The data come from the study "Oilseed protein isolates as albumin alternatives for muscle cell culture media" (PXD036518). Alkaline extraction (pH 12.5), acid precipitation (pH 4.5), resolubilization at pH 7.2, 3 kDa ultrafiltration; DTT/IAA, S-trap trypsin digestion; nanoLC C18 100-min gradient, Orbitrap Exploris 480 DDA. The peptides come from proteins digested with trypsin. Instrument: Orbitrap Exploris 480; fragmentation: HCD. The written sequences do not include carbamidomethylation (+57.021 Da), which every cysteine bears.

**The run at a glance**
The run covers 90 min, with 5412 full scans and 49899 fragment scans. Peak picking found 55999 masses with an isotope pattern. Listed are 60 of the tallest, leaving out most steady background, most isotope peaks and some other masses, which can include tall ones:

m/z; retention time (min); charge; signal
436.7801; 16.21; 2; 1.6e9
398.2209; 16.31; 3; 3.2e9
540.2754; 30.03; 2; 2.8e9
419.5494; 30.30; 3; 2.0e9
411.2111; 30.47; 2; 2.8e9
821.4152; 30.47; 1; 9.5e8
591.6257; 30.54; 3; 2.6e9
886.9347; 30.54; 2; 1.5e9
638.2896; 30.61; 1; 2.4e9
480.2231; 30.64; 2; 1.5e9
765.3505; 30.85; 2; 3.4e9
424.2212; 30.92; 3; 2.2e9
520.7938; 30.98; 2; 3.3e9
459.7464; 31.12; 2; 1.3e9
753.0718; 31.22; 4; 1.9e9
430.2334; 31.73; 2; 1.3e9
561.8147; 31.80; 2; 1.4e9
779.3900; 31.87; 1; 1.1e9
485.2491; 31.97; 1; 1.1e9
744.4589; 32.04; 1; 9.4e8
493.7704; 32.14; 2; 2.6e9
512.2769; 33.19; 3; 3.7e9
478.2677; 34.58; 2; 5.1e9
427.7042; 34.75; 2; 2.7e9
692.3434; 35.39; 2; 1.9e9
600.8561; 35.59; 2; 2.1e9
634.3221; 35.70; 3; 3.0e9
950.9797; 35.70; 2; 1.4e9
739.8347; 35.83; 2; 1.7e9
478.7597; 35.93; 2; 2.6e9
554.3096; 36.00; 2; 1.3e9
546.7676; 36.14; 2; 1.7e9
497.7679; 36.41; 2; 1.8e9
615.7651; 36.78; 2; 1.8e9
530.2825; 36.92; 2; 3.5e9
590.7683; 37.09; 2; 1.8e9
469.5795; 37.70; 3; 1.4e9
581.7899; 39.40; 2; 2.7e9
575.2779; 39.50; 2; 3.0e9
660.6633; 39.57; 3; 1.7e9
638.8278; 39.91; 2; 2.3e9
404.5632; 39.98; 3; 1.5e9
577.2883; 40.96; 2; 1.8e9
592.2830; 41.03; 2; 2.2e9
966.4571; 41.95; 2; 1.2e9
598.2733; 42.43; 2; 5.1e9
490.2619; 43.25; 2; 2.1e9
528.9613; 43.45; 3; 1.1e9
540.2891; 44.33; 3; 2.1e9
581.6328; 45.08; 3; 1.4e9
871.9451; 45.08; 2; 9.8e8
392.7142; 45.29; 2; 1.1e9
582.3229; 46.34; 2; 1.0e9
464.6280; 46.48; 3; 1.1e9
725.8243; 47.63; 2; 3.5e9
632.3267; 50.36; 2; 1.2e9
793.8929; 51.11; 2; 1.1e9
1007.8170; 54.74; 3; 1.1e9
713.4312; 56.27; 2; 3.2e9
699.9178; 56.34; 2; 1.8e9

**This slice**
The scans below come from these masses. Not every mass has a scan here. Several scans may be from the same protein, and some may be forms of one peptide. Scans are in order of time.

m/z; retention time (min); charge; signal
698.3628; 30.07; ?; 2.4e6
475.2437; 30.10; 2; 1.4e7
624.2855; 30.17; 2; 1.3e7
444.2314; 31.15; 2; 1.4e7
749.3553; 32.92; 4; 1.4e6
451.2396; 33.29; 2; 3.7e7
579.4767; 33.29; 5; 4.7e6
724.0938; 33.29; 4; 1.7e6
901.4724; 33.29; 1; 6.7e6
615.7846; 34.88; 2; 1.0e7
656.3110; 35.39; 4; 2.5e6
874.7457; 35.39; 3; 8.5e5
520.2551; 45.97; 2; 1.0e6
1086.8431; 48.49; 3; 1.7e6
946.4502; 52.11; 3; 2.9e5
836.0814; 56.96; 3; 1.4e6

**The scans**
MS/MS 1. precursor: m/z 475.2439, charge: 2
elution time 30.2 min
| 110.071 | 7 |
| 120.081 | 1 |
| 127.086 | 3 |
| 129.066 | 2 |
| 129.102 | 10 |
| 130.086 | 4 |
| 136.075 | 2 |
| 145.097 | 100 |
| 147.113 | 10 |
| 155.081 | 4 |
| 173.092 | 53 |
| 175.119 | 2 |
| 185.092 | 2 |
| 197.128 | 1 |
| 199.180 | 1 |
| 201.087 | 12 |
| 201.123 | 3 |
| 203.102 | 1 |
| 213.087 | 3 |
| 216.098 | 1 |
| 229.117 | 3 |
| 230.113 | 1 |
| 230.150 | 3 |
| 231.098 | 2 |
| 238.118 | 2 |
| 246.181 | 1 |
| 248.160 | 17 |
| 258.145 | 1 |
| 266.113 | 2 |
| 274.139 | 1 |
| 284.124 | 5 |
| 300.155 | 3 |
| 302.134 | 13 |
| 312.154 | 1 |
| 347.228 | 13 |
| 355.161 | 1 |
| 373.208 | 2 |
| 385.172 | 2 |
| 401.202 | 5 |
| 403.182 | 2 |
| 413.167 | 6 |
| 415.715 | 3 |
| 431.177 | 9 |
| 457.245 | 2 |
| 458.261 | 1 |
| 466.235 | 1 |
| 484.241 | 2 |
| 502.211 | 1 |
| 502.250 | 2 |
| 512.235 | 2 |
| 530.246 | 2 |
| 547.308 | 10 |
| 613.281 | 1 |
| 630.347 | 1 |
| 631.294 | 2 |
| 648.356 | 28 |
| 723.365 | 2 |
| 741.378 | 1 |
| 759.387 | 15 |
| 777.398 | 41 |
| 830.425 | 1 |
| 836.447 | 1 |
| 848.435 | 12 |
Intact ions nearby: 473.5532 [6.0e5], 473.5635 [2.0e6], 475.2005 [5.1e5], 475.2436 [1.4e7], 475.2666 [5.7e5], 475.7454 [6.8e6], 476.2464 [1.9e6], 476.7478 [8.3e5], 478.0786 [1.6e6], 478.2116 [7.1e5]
Marked peaks: {"147.113": "y1 +K", "248.160": "y2 +T", "347.228": "y3 +V", "547.308": "y5 +AE", "648.356": "y6 +T", "777.398": "y7 +E", "848.435": "y8 +A", "173.092": "b2 +TA", "302.134": "b3 +E", "403.182": "b4 +T", "129.102": "y1-H2O", "130.086": "y1-NH3", "230.150": "y2-H2O", "458.261": "y4-H2O", "630.347": "y6-H2O", "759.387": "y7-H2O", "830.425": "y8-H2O", "415.715": "y8-H2O++", "155.081": "b2-H2O", "284.124": "b3-H2O", "385.172": "b4-H2O", "145.097": "a2", "274.139": "a3", "466.235": "prec-H2O++", "201.087": "internal AE", "201.123": "internal VT", "203.102": "internal ET-CO", "213.087": "internal ET-H2O", "229.117": "internal EV", "231.098": "internal ET", "300.155": "internal AEV", "401.202": "internal TAEV", "431.177": "internal ETAE"}
Rank 1: TAETAEVTK
Estimated probability: 0.99
Runners-up: n/a

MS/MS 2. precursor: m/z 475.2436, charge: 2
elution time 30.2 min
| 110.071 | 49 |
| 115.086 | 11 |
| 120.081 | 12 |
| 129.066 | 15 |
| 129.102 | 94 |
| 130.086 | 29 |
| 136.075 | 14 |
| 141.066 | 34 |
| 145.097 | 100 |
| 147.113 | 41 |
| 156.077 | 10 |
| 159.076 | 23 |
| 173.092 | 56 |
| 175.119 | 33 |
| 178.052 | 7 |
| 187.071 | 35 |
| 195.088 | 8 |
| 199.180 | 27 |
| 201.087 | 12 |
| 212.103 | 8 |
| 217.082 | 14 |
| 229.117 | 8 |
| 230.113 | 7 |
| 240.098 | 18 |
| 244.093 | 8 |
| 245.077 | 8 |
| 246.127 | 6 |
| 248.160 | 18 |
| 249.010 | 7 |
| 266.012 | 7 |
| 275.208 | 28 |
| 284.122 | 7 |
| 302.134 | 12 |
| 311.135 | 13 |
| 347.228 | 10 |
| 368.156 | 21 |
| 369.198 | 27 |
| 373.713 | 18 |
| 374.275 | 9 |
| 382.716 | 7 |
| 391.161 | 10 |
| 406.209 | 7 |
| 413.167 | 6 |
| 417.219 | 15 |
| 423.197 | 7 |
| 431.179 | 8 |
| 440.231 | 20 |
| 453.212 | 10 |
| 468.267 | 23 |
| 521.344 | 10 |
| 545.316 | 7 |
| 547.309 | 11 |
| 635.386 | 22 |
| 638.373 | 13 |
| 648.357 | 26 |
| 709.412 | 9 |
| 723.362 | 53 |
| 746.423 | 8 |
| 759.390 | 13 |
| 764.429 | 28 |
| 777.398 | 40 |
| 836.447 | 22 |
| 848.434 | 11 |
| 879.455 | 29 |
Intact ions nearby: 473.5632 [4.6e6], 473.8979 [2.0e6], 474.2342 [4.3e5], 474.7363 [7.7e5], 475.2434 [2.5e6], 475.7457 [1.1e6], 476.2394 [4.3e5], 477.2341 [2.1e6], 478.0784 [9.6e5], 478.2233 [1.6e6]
The same precursor as scan 1 and at about the same time. Recurring here: scan 1's b3, y1, y2, y3, y5, y6, y7 and y8.
Marked peaks: {"147.113": "y1 +K", "248.160": "y2 +T", "347.228": "y3 +V", "547.309": "y5 +AE", "648.357": "y6 +T", "777.398": "y7 +E", "848.434": "y8 +A", "173.092": "b2 +TA", "302.134": "b3 +E", "129.102": "y1-H2O", "130.086": "y1-NH3", "759.390": "y7-H2O", "284.122": "b3-H2O", "145.097": "a2", "431.179": "internal ETAE"}
Rank 1: TAETAEVTK
Estimated probability: 0.99
Runners-up: n/a

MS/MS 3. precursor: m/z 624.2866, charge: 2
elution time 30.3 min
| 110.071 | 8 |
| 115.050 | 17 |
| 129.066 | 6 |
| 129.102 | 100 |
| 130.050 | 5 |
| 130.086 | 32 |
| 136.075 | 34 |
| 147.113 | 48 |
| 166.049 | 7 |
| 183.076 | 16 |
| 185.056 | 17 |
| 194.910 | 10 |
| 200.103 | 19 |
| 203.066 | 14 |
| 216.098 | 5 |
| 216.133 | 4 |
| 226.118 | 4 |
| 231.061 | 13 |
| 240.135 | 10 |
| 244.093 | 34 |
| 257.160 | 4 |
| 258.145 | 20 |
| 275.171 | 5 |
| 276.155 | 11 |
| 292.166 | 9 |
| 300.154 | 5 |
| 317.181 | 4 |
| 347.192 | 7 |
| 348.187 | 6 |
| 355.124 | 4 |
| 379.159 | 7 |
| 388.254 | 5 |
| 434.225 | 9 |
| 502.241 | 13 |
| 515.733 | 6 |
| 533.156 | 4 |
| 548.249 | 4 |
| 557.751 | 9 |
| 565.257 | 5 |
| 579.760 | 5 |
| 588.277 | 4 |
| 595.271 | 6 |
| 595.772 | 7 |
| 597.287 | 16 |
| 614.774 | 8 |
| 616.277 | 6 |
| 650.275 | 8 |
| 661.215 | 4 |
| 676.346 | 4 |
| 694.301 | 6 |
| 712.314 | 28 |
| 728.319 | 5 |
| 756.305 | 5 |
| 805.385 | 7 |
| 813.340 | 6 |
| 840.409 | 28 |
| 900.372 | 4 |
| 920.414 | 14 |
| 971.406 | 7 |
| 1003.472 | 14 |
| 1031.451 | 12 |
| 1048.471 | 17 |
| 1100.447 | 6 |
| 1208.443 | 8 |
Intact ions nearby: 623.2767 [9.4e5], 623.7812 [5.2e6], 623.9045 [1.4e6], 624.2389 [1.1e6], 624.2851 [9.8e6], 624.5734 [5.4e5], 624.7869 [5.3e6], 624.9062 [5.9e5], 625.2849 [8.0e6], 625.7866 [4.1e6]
Marked peaks: {"147.113": "y1 +K", "276.155": "y2 +E", "347.192": "y3 +A", "434.225": "y4 +S", "597.287": "y5 +Y", "712.314": "y6 +D", "840.409": "y7 +K", "1003.472": "y8 +Y", "502.241": "y8++", "595.271": "y10++ +GE", "115.050": "b2 +GG", "244.093": "b3 +E", "650.275": "b6 +YKD", "813.340": "b7 +Y", "900.372": "b8 +S", "971.406": "b9 +A", "1100.447": "b10 +E", "129.102": "y1-H2O", "130.086": "y1-NH3", "258.145": "y2-H2O", "694.301": "y6-H2O", "557.751": "y9-H2O++", "216.098": "a3", "614.774": "prec-H2O++", "292.166": "internal YK", "136.075": "Imm-Y", "595.772": "y10++ isotope"}
Rank 1: GGEYKDYSAEK selected as M+1
Estimated probability: 0.99
Runners-up: n/a

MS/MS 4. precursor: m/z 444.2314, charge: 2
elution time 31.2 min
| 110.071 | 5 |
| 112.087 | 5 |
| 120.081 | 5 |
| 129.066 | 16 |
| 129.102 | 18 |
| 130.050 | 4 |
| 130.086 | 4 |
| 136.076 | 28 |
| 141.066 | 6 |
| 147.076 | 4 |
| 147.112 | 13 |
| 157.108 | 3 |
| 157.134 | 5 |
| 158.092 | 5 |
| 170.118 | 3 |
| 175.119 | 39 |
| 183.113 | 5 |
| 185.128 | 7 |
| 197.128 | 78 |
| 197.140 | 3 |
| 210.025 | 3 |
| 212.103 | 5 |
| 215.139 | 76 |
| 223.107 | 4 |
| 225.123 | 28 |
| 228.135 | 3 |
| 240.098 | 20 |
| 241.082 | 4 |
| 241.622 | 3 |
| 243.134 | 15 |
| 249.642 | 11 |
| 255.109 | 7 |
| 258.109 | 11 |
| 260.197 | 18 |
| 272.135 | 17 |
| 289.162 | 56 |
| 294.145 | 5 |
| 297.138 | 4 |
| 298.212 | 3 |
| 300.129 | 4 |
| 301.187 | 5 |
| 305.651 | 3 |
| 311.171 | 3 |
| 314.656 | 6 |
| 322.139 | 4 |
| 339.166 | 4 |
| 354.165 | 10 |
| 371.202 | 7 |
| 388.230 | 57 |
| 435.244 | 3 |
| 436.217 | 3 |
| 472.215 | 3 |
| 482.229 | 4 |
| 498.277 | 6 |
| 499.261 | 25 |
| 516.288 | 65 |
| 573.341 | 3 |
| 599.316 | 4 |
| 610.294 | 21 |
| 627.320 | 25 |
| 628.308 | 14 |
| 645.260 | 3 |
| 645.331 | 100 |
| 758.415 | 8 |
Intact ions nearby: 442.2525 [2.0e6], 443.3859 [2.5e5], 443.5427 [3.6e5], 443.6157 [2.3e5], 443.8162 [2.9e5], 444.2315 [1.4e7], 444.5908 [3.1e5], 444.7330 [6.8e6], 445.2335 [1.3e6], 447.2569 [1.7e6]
Marked peaks: {"175.119": "y1 +R", "289.162": "y2 +N", "388.230": "y3 +V", "516.288": "y4 +Q", "645.331": "y5 +E", "758.415": "y6 +L", "243.134": "b2 +EL", "157.108": "y1-H2O", "158.092": "y1-NH3", "272.135": "y2-NH3", "371.202": "y3-NH3", "498.277": "y4-H2O", "499.261": "y4-NH3", "627.320": "y5-H2O", "628.308": "y5-NH3", "314.656": "y5-NH3++", "225.123": "b2-H2O", "354.165": "b3-H2O", "482.229": "b4-H2O", "215.139": "a2", "228.135": "internal QV", "240.098": "internal EQ-H2O", "258.109": "internal EQ", "112.087": "Imm-R-NH3"}
Rank 1: ELEQVNR
Estimated probability: 0.99
Runners-up: n/a

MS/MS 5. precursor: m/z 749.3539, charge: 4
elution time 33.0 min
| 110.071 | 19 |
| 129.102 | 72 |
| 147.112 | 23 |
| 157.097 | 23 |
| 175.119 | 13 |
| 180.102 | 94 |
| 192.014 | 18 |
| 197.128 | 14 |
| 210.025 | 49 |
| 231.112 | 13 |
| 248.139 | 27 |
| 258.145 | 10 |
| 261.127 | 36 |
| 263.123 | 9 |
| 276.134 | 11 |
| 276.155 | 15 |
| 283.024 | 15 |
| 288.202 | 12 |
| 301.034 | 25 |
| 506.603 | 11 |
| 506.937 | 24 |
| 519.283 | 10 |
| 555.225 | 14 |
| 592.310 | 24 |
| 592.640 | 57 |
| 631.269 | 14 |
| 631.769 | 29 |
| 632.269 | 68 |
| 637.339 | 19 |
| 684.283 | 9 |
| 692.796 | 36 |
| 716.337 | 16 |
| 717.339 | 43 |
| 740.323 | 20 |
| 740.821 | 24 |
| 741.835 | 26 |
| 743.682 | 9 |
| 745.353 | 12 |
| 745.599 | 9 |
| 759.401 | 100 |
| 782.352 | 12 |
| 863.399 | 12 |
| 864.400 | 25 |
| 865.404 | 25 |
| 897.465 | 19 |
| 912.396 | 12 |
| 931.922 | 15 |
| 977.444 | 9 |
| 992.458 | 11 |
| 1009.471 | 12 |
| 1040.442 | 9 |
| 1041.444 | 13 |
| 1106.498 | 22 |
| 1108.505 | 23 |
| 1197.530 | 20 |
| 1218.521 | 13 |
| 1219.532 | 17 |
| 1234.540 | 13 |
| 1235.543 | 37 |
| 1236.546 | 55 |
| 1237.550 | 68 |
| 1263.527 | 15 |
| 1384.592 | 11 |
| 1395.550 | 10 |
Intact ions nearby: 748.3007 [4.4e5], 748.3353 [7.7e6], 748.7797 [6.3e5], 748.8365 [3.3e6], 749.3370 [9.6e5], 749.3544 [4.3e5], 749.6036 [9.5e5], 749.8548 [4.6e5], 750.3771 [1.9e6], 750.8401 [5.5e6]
Marked peaks: {"147.112": "y1 +K", "759.401": "y6", "1009.471": "y17++", "258.145": "b2 +EK", "129.102": "y1-H2O", "1041.444": "b18-NH3++", "110.071": "Imm-H"}
Rank 1: EKDRDFSVGVADQHQQEEHQLDQQK
Estimated probability: 0.60
Runners-up: another sequence or form - 0.40

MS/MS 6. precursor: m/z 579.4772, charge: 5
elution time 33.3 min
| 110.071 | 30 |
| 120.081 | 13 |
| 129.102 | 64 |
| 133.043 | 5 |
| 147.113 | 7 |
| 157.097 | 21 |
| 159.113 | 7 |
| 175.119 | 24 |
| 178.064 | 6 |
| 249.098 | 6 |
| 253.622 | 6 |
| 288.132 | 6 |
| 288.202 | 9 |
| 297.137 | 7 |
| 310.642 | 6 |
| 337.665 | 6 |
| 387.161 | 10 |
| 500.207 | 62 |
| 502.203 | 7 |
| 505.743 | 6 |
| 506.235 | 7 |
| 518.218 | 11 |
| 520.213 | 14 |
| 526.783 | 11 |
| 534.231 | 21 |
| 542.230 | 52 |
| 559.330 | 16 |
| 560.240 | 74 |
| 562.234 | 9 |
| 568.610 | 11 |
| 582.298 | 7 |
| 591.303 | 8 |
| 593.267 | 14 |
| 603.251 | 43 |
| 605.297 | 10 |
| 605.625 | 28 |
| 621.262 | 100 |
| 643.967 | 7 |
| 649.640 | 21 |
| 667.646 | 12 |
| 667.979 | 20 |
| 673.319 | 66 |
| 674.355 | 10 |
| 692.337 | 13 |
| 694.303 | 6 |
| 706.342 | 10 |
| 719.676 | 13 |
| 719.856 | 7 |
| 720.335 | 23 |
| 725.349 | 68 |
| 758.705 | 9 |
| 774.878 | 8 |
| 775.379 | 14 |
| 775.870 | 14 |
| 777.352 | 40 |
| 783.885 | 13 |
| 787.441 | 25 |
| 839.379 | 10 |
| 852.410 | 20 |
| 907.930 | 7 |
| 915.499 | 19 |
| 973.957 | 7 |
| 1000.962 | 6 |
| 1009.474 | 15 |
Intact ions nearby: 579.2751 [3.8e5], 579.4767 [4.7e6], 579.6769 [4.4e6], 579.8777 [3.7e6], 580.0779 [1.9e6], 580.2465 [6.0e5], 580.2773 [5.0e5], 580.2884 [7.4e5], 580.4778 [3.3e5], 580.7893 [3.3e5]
Marked peaks: {"175.119": "y1 +R", "559.330": "y4 +QQK", "674.355": "y5 +D", "787.441": "y6 +L", "915.499": "y7 +Q", "526.783": "y8++ +H", "591.303": "y9++ +E", "719.856": "y11++ +QE", "783.885": "y12++ +Q", "852.410": "y13++ +H", "568.610": "y13+++", "973.957": "y15++ +DQ", "649.640": "y15+++", "1009.474": "y16++ +A", "673.319": "y16+++", "706.342": "y17+++ +V", "725.349": "y18+++ +G", "387.161": "b3 +DRD", "534.231": "b4 +F", "621.262": "b5 +S", "720.335": "b6 +V", "777.352": "b7 +G", "582.298": "y9-H2O++", "774.878": "y12-H2O++", "907.930": "y14-NH3++", "1000.962": "y16-NH3++", "603.251": "b5-H2O", "506.235": "a4", "593.267": "a5", "692.337": "a6", "129.102": "internal VG-CO", "157.097": "internal VG", "110.071": "Imm-H", "120.081": "Imm-F", "775.379": "y12-H2O++ isotope"}
Rank 1: DRDFSVGVADQHQQEEHQLDQQKR
Estimated probability: 0.99
Runners-up: n/a

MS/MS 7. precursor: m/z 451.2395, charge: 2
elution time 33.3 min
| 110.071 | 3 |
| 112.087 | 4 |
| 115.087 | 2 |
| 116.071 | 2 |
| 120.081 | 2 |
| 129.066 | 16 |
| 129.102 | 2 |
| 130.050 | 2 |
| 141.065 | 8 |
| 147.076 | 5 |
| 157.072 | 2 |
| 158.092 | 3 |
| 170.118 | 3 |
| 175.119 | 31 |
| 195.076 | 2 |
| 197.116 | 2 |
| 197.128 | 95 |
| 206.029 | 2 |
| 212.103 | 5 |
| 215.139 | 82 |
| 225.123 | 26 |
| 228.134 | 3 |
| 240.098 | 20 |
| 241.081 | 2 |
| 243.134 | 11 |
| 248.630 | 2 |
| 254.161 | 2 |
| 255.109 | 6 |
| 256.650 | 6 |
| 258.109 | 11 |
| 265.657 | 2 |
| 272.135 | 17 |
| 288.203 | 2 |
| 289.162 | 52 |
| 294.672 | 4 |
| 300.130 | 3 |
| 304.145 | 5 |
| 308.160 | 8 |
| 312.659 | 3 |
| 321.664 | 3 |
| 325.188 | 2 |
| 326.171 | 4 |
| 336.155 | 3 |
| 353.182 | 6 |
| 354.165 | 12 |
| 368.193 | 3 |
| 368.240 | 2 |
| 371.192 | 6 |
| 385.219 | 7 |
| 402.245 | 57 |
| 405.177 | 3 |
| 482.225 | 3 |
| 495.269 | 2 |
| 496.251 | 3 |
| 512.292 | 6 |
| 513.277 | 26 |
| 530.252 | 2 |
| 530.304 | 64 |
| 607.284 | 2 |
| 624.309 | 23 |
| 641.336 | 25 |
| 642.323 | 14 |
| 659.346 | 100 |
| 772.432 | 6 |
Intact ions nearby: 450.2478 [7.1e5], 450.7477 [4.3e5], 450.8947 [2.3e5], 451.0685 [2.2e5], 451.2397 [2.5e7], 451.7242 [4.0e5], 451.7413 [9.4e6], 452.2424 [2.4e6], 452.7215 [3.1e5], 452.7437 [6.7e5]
Marked peaks: {"175.119": "y1 +R", "289.162": "y2 +N", "402.245": "y3 +L", "530.304": "y4 +Q", "265.657": "y4++", "659.346": "y5 +E", "772.432": "y6 +L", "243.134": "b2 +EL", "158.092": "y1-NH3", "272.135": "y2-NH3", "385.219": "y3-NH3", "512.292": "y4-H2O", "513.277": "y4-NH3", "641.336": "y5-H2O", "642.323": "y5-NH3", "321.664": "y5-NH3++", "225.123": "b2-H2O", "354.165": "b3-H2O", "482.225": "b4-H2O", "215.139": "a2", "228.134": "internal LN", "240.098": "internal EQ-H2O", "258.109": "internal EQ", "353.182": "internal LEQ-H2O", "371.192": "internal LEQ", "112.087": "Imm-R-NH3"}
Rank 1: ELEQLNR
Estimated probability: 0.99
Runners-up: n/a

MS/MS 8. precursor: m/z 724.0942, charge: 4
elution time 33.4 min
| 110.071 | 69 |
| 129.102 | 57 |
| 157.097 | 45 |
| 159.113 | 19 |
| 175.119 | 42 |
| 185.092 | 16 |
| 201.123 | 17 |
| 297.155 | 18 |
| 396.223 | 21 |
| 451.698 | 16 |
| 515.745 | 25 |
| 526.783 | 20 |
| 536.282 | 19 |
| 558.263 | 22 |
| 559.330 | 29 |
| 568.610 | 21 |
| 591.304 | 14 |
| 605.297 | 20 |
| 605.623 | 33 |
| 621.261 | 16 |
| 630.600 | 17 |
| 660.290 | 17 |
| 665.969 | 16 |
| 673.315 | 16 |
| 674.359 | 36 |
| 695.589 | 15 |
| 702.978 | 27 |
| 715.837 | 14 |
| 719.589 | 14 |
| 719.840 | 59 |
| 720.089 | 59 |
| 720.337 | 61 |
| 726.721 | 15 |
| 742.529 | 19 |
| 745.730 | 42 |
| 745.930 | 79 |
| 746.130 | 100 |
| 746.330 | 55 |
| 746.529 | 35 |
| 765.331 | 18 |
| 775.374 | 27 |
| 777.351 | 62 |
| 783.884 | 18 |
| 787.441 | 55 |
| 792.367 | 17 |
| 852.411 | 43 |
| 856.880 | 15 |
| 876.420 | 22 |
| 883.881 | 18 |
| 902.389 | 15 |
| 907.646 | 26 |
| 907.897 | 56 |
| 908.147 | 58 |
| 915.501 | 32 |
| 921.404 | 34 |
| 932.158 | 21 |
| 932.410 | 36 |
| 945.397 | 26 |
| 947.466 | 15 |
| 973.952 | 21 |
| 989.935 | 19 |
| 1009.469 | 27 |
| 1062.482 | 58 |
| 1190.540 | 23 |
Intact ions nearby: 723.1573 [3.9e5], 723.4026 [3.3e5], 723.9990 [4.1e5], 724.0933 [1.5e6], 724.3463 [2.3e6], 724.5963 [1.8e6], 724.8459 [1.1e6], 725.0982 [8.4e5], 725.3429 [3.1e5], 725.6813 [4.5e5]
The same neutral mass as scan 6, at another charge and at about the same time. Shared peaks include that scan's y8++, y9++, y12++, y13++, y13+++, y15++, y16++ and y16+++.
Marked peaks: {"175.119": "y1 +R", "559.330": "y4 +QQK", "674.359": "y5 +D", "787.441": "y6 +L", "915.501": "y7 +Q", "526.783": "y8++ +H", "591.304": "y9++ +E", "783.884": "y12++ +QQE", "852.411": "y13++ +H", "568.610": "y13+++", "973.952": "y15++ +DQ", "1009.469": "y16++ +A", "673.315": "y16+++", "621.261": "b5", "777.351": "b7 +VG", "876.420": "b8 +V", "1062.482": "b10 +AD", "1190.540": "b11 +Q", "792.367": "b14++ +HQQ", "856.880": "b15++ +E", "921.404": "b16++ +E", "989.935": "b17++ +H", "660.290": "b17+++", "702.978": "b18+++ +Q", "775.374": "y12-NH3++", "719.589": "prec-H2O++++", "719.840": "prec-NH3++++", "129.102": "internal VG-CO", "157.097": "internal VG", "110.071": "Imm-H", "720.089": "prec-NH3++++ isotope", "720.337": "prec-NH3++++ 2nd isotope"}
Rank 1: DRDFSVGVADQHQQEEHQLDQQKR
Estimated probability: 0.99
Runners-up: n/a

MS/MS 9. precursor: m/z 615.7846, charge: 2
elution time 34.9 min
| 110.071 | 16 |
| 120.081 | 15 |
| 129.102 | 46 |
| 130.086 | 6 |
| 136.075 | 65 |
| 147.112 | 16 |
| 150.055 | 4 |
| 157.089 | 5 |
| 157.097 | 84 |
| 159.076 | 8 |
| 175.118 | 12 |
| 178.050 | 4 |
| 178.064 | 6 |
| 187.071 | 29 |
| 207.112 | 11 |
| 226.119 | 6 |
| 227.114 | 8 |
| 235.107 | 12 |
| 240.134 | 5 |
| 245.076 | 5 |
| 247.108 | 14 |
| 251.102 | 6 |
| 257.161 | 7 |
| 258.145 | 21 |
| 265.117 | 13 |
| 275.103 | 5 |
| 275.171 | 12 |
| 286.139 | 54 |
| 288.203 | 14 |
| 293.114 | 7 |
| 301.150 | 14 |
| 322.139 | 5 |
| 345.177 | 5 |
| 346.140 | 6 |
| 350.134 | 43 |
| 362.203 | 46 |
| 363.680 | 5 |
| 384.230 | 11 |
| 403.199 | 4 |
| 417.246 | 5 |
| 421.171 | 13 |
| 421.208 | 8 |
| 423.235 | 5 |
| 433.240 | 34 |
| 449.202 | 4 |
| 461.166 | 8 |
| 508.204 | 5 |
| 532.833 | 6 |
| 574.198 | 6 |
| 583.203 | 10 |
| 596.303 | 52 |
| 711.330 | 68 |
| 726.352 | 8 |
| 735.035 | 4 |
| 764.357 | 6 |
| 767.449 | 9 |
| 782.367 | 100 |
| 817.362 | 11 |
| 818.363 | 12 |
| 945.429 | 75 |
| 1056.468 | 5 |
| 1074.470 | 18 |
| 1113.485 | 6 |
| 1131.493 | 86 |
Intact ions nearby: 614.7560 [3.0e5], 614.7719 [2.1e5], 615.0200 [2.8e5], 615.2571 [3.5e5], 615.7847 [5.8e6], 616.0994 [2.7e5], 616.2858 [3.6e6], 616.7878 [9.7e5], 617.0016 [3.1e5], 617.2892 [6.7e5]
Marked peaks: {"147.112": "y1 +K", "275.171": "y2 +Q", "362.203": "y3 +S", "433.240": "y4 +A", "596.303": "y5 +Y", "711.330": "y6 +D", "782.367": "y7 +A", "945.429": "y8 +Y", "1074.470": "y9 +E", "1131.493": "y10 +G", "157.097": "b2 +VG", "286.139": "b3 +E", "449.202": "b4 +Y", "130.086": "y1-NH3", "257.161": "y2-H2O", "345.177": "y3-NH3", "764.357": "y7-H2O", "1056.468": "y9-H2O", "1113.485": "y10-H2O", "129.102": "a2", "258.145": "a3", "421.208": "a4", "159.076": "internal AS", "187.071": "internal GE", "207.112": "internal YA-CO", "235.107": "internal YA", "265.117": "internal EY-CO", "275.103": "internal EY-H2O", "293.114": "internal EY", "322.139": "internal YAS", "350.134": "internal GEY", "421.171": "internal GEYA", "136.075": "Imm-Y"}
Rank 1: VGEYADYASQK
Estimated probability: 0.99
Runners-up: n/a

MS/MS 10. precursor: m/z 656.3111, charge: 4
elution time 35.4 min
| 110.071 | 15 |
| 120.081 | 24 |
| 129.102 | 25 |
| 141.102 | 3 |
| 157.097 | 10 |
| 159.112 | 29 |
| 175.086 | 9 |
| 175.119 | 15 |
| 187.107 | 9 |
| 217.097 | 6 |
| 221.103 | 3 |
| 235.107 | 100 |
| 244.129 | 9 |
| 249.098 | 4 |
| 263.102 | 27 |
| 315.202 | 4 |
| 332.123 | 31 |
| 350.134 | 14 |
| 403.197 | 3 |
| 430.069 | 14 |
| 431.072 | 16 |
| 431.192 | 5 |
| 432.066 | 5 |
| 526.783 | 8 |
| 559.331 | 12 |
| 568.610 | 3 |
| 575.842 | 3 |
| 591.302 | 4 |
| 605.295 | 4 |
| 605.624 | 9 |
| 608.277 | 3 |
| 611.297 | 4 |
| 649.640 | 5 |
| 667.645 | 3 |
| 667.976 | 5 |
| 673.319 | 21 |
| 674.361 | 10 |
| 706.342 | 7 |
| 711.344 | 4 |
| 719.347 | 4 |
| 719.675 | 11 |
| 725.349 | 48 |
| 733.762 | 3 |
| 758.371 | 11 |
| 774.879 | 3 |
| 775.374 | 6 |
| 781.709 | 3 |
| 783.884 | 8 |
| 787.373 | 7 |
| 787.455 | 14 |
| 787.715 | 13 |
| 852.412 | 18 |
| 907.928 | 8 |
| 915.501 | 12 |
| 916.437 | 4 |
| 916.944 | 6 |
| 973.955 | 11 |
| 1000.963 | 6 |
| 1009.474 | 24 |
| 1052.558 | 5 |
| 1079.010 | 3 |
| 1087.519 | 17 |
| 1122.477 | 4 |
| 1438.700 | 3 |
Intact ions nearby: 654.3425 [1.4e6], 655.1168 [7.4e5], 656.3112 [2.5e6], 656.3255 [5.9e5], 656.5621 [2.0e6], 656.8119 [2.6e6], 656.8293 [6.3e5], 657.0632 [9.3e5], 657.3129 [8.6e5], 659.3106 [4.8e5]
Compared with scan 8, this peptide measures about 271.13 Da lighter. Shared peaks include scan 8's y8++, y9++, y12++, y13++, y13+++, y15++, y16++ and y16+++. Shifted by that mass: that scan's b5 to 350.134 (b3 here), b8 to 605.295 (b6 here).
Marked peaks: {"175.119": "y1 +R", "559.331": "y4 +QQK", "674.361": "y5 +D", "915.501": "y7 +QL", "1052.558": "y8 +H", "526.783": "y8++", "591.302": "y9++ +E", "1438.700": "y11 +QE", "783.884": "y12++ +Q", "852.412": "y13++ +H", "568.610": "y13+++", "916.437": "y14++ +Q", "611.297": "y14+++", "973.955": "y15++ +D", "649.640": "y15+++", "1009.474": "y16++ +A", "673.319": "y16+++", "706.342": "y17+++ +V", "1087.519": "y18++ +G", "725.349": "y18+++", "758.371": "y19+++ +V", "263.102": "b2 +DF", "350.134": "b3 +S", "605.295": "b6 +VGV", "711.344": "y11-NH3++", "774.879": "y12-H2O++", "775.374": "y12-NH3++", "907.928": "y14-NH3++", "1000.963": "y16-NH3++", "1079.010": "y18-NH3++", "332.123": "b3-H2O", "431.192": "b4-H2O", "235.107": "a2", "129.102": "internal VG-CO", "157.097": "internal VG", "159.112": "internal SV-CO", "187.107": "internal SV", "244.129": "internal SVG", "110.071": "Imm-H", "120.081": "Imm-F", "916.944": "y14++ isotope"}
Rank 1: DFSVGVADQHQQEEHQLDQQKR
Estimated probability: 0.99
Runners-up: n/a

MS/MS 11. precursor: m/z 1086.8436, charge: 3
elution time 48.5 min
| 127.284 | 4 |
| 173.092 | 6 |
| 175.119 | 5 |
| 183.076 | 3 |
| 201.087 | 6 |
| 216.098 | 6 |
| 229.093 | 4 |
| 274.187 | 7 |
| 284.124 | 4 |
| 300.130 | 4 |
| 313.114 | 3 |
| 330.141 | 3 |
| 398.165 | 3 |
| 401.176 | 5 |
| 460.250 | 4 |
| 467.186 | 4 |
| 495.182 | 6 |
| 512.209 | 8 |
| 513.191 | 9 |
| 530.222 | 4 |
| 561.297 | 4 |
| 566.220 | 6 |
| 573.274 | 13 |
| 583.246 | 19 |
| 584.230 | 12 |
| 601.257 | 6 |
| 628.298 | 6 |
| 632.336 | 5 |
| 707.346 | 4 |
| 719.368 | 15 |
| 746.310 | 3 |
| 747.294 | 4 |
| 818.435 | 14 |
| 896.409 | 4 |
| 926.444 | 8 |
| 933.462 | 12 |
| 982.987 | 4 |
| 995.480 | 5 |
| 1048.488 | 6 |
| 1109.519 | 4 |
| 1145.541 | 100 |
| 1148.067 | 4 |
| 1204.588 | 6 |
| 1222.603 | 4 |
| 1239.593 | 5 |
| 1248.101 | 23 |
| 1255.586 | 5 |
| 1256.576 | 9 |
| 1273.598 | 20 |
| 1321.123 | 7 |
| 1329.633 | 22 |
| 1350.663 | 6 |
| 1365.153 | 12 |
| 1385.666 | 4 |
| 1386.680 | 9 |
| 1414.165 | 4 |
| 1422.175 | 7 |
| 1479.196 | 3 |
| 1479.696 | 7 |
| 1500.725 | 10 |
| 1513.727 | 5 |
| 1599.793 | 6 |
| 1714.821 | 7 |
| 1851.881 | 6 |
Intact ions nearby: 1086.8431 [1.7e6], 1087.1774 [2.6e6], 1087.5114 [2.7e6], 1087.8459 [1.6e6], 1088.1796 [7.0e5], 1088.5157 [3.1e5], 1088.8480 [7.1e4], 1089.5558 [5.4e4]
Marked peaks: {"175.119": "y1 +R", "274.187": "y2 +V", "460.250": "y4 +GE", "561.297": "y5 +T", "632.336": "y6 +A", "719.368": "y7 +S", "818.435": "y8 +V", "933.462": "y9 +D", "1048.488": "y10 +D", "1145.541": "y11 +P", "573.274": "y11++", "1273.598": "y12 +Q", "1386.680": "y13 +I", "1500.725": "y14 +N", "1599.793": "y15 +V", "1714.821": "y16 +D", "1851.881": "y17 +H", "926.444": "y17++", "982.987": "y18++ +I", "1204.588": "y22++", "1248.101": "y23++ +S", "1329.633": "y24++ +Y", "1365.153": "y25++ +A", "1422.175": "y26++ +N", "1479.196": "y27++ +N", "201.087": "b2 +EA", "530.222": "b5 +TNN", "601.257": "b6 +A", "1255.586": "y12-H2O", "1256.576": "y12-NH3", "628.298": "y12-H2O++", "1239.593": "y23-NH3++", "1321.123": "y24-NH3++", "183.076": "b2-H2O", "284.124": "b3-H2O", "398.165": "b4-H2O", "512.209": "b5-H2O", "513.191": "b5-NH3", "583.246": "b6-H2O", "584.230": "b6-NH3", "746.310": "b7-H2O", "747.294": "b7-NH3", "173.092": "a2", "216.098": "internal TN", "229.093": "internal NN", "300.130": "internal NNA", "330.141": "internal TNN", "401.176": "internal ATNN", "1479.696": "y27++ isotope"}
Rank 1: EATNNAYSNTEVIHDVNIQPDDVSATGEVR
Estimated probability: 0.99
Runners-up: n/a

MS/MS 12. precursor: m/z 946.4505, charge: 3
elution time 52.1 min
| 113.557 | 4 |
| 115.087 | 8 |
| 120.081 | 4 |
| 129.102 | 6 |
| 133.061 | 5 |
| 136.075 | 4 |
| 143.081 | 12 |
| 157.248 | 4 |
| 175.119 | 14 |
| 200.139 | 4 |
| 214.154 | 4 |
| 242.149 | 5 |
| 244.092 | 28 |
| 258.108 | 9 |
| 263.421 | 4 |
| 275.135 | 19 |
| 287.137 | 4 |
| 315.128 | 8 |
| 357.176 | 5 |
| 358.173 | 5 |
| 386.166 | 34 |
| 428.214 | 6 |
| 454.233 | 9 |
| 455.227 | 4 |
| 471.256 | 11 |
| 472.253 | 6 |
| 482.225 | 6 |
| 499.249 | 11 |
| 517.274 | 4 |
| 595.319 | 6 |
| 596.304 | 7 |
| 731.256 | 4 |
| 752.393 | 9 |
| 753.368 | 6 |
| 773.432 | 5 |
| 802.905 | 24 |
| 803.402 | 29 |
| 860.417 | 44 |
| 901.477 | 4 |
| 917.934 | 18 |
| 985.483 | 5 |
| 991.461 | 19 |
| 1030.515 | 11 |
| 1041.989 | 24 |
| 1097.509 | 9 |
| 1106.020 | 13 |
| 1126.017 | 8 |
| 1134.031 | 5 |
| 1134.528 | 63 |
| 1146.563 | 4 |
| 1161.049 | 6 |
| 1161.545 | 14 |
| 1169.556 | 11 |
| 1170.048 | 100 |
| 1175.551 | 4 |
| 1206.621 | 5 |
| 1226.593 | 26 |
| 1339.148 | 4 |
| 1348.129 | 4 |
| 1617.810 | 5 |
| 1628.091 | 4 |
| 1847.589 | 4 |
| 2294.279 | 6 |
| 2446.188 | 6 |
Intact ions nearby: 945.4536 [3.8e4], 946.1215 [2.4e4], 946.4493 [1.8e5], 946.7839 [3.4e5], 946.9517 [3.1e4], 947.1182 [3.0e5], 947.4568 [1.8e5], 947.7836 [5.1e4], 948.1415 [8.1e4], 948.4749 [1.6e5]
Marked peaks: {"175.119": "y1 +R", "517.274": "y4 +NVE", "901.477": "y8", "1030.515": "y9 +E", "753.368": "y13++", "802.905": "y14++ +V", "860.417": "y15++ +D", "917.934": "y16++ +N[Deamidated]", "991.461": "y17++ +F", "1041.989": "y18++ +T", "1106.020": "y19++ +Q", "1134.528": "y20++ +G", "1170.048": "y21++ +A", "1226.593": "y22++ +I", "1348.129": "y24++ +DQ", "143.081": "b2 +AA", "258.108": "b3 +D", "386.166": "b4 +Q", "499.249": "b5 +I", "287.137": "y2-NH3", "1097.509": "y19-NH3++", "1126.017": "y20-NH3++", "1161.545": "y21-NH3++", "482.225": "b5-NH3", "115.087": "a2", "358.173": "a4", "471.256": "a5", "214.154": "internal QI-CO", "242.149": "internal QI", "244.092": "internal DQ", "315.128": "internal ADQ", "357.176": "internal DQI", "428.214": "internal ADQI", "120.081": "Imm-F", "803.402": "y14++ isotope"}
Rank 1: AADQIAGQTFN[Deamidated]DVGRFDEEGVVNVER
Estimated probability: 0.99
Runners-up: n/a

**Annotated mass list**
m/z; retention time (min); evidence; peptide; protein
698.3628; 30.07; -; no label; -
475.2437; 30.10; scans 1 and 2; TAETAEVTK; a variant or close relative of Late embryogenesis abundant protein ECP63-like domain-containing protein (I1L957)
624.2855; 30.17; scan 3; GGEYKDYSAEK selected as M+1; a variant or close relative of Late embryogenesis abundant protein ECP63-like domain-containing protein (I1L957)
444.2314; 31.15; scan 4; ELEQVNR; a variant or close relative of Late embryogenesis abundant protein ECP63-like domain-containing protein (I1L957)
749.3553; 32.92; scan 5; EKDRDFSVGVADQHQQEEHQLDQQK (uncertain); Late embryogenesis abundant protein ECP63-like domain-containing protein (I1L957), if the peptide is right
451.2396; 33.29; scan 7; ELEQLNR; Late embryogenesis abundant protein ECP63-like domain-containing protein (I1L957)
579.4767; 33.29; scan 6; DRDFSVGVADQHQQEEHQLDQQKR; Late embryogenesis abundant protein ECP63-like domain-containing protein (I1L957)
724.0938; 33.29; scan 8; DRDFSVGVADQHQQEEHQLDQQKR; Late embryogenesis abundant protein ECP63-like domain-containing protein (I1L957)
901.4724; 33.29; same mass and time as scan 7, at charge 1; ELEQLNR; Late embryogenesis abundant protein ECP63-like domain-containing protein (I1L957)
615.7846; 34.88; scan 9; VGEYADYASQK; a variant or close relative of Late embryogenesis abundant protein ECP63-like domain-containing protein (I1L957)
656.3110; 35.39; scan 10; DFSVGVADQHQQEEHQLDQQKR; Late embryogenesis abundant protein ECP63-like domain-containing protein (I1L957)
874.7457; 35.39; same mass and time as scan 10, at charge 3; DFSVGVADQHQQEEHQLDQQKR; Late embryogenesis abundant protein ECP63-like domain-containing protein (I1L957)
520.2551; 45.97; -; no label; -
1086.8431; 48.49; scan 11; EATNNAYSNTEVIHDVNIQPDDVSATGEVR; a variant or close relative of Late embryogenesis abundant protein ECP63-like domain-containing protein (I1L957)
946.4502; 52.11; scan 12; AADQIAGQTFN[Deamidated]DVGRFDEEGVVNVER; a variant or close relative of Late embryogenesis abundant protein ECP63-like domain-containing protein (I1L957)
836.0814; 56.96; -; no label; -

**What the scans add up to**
- Scans 1, 2, 3, 4, 6, 7, 8, 9, 10, 11 and 12: 9 peptides of Late embryogenesis abundant protein ECP63-like domain-containing protein (LOC100786618, I1L957) or of its close relatives. Scan 5 may belong here too.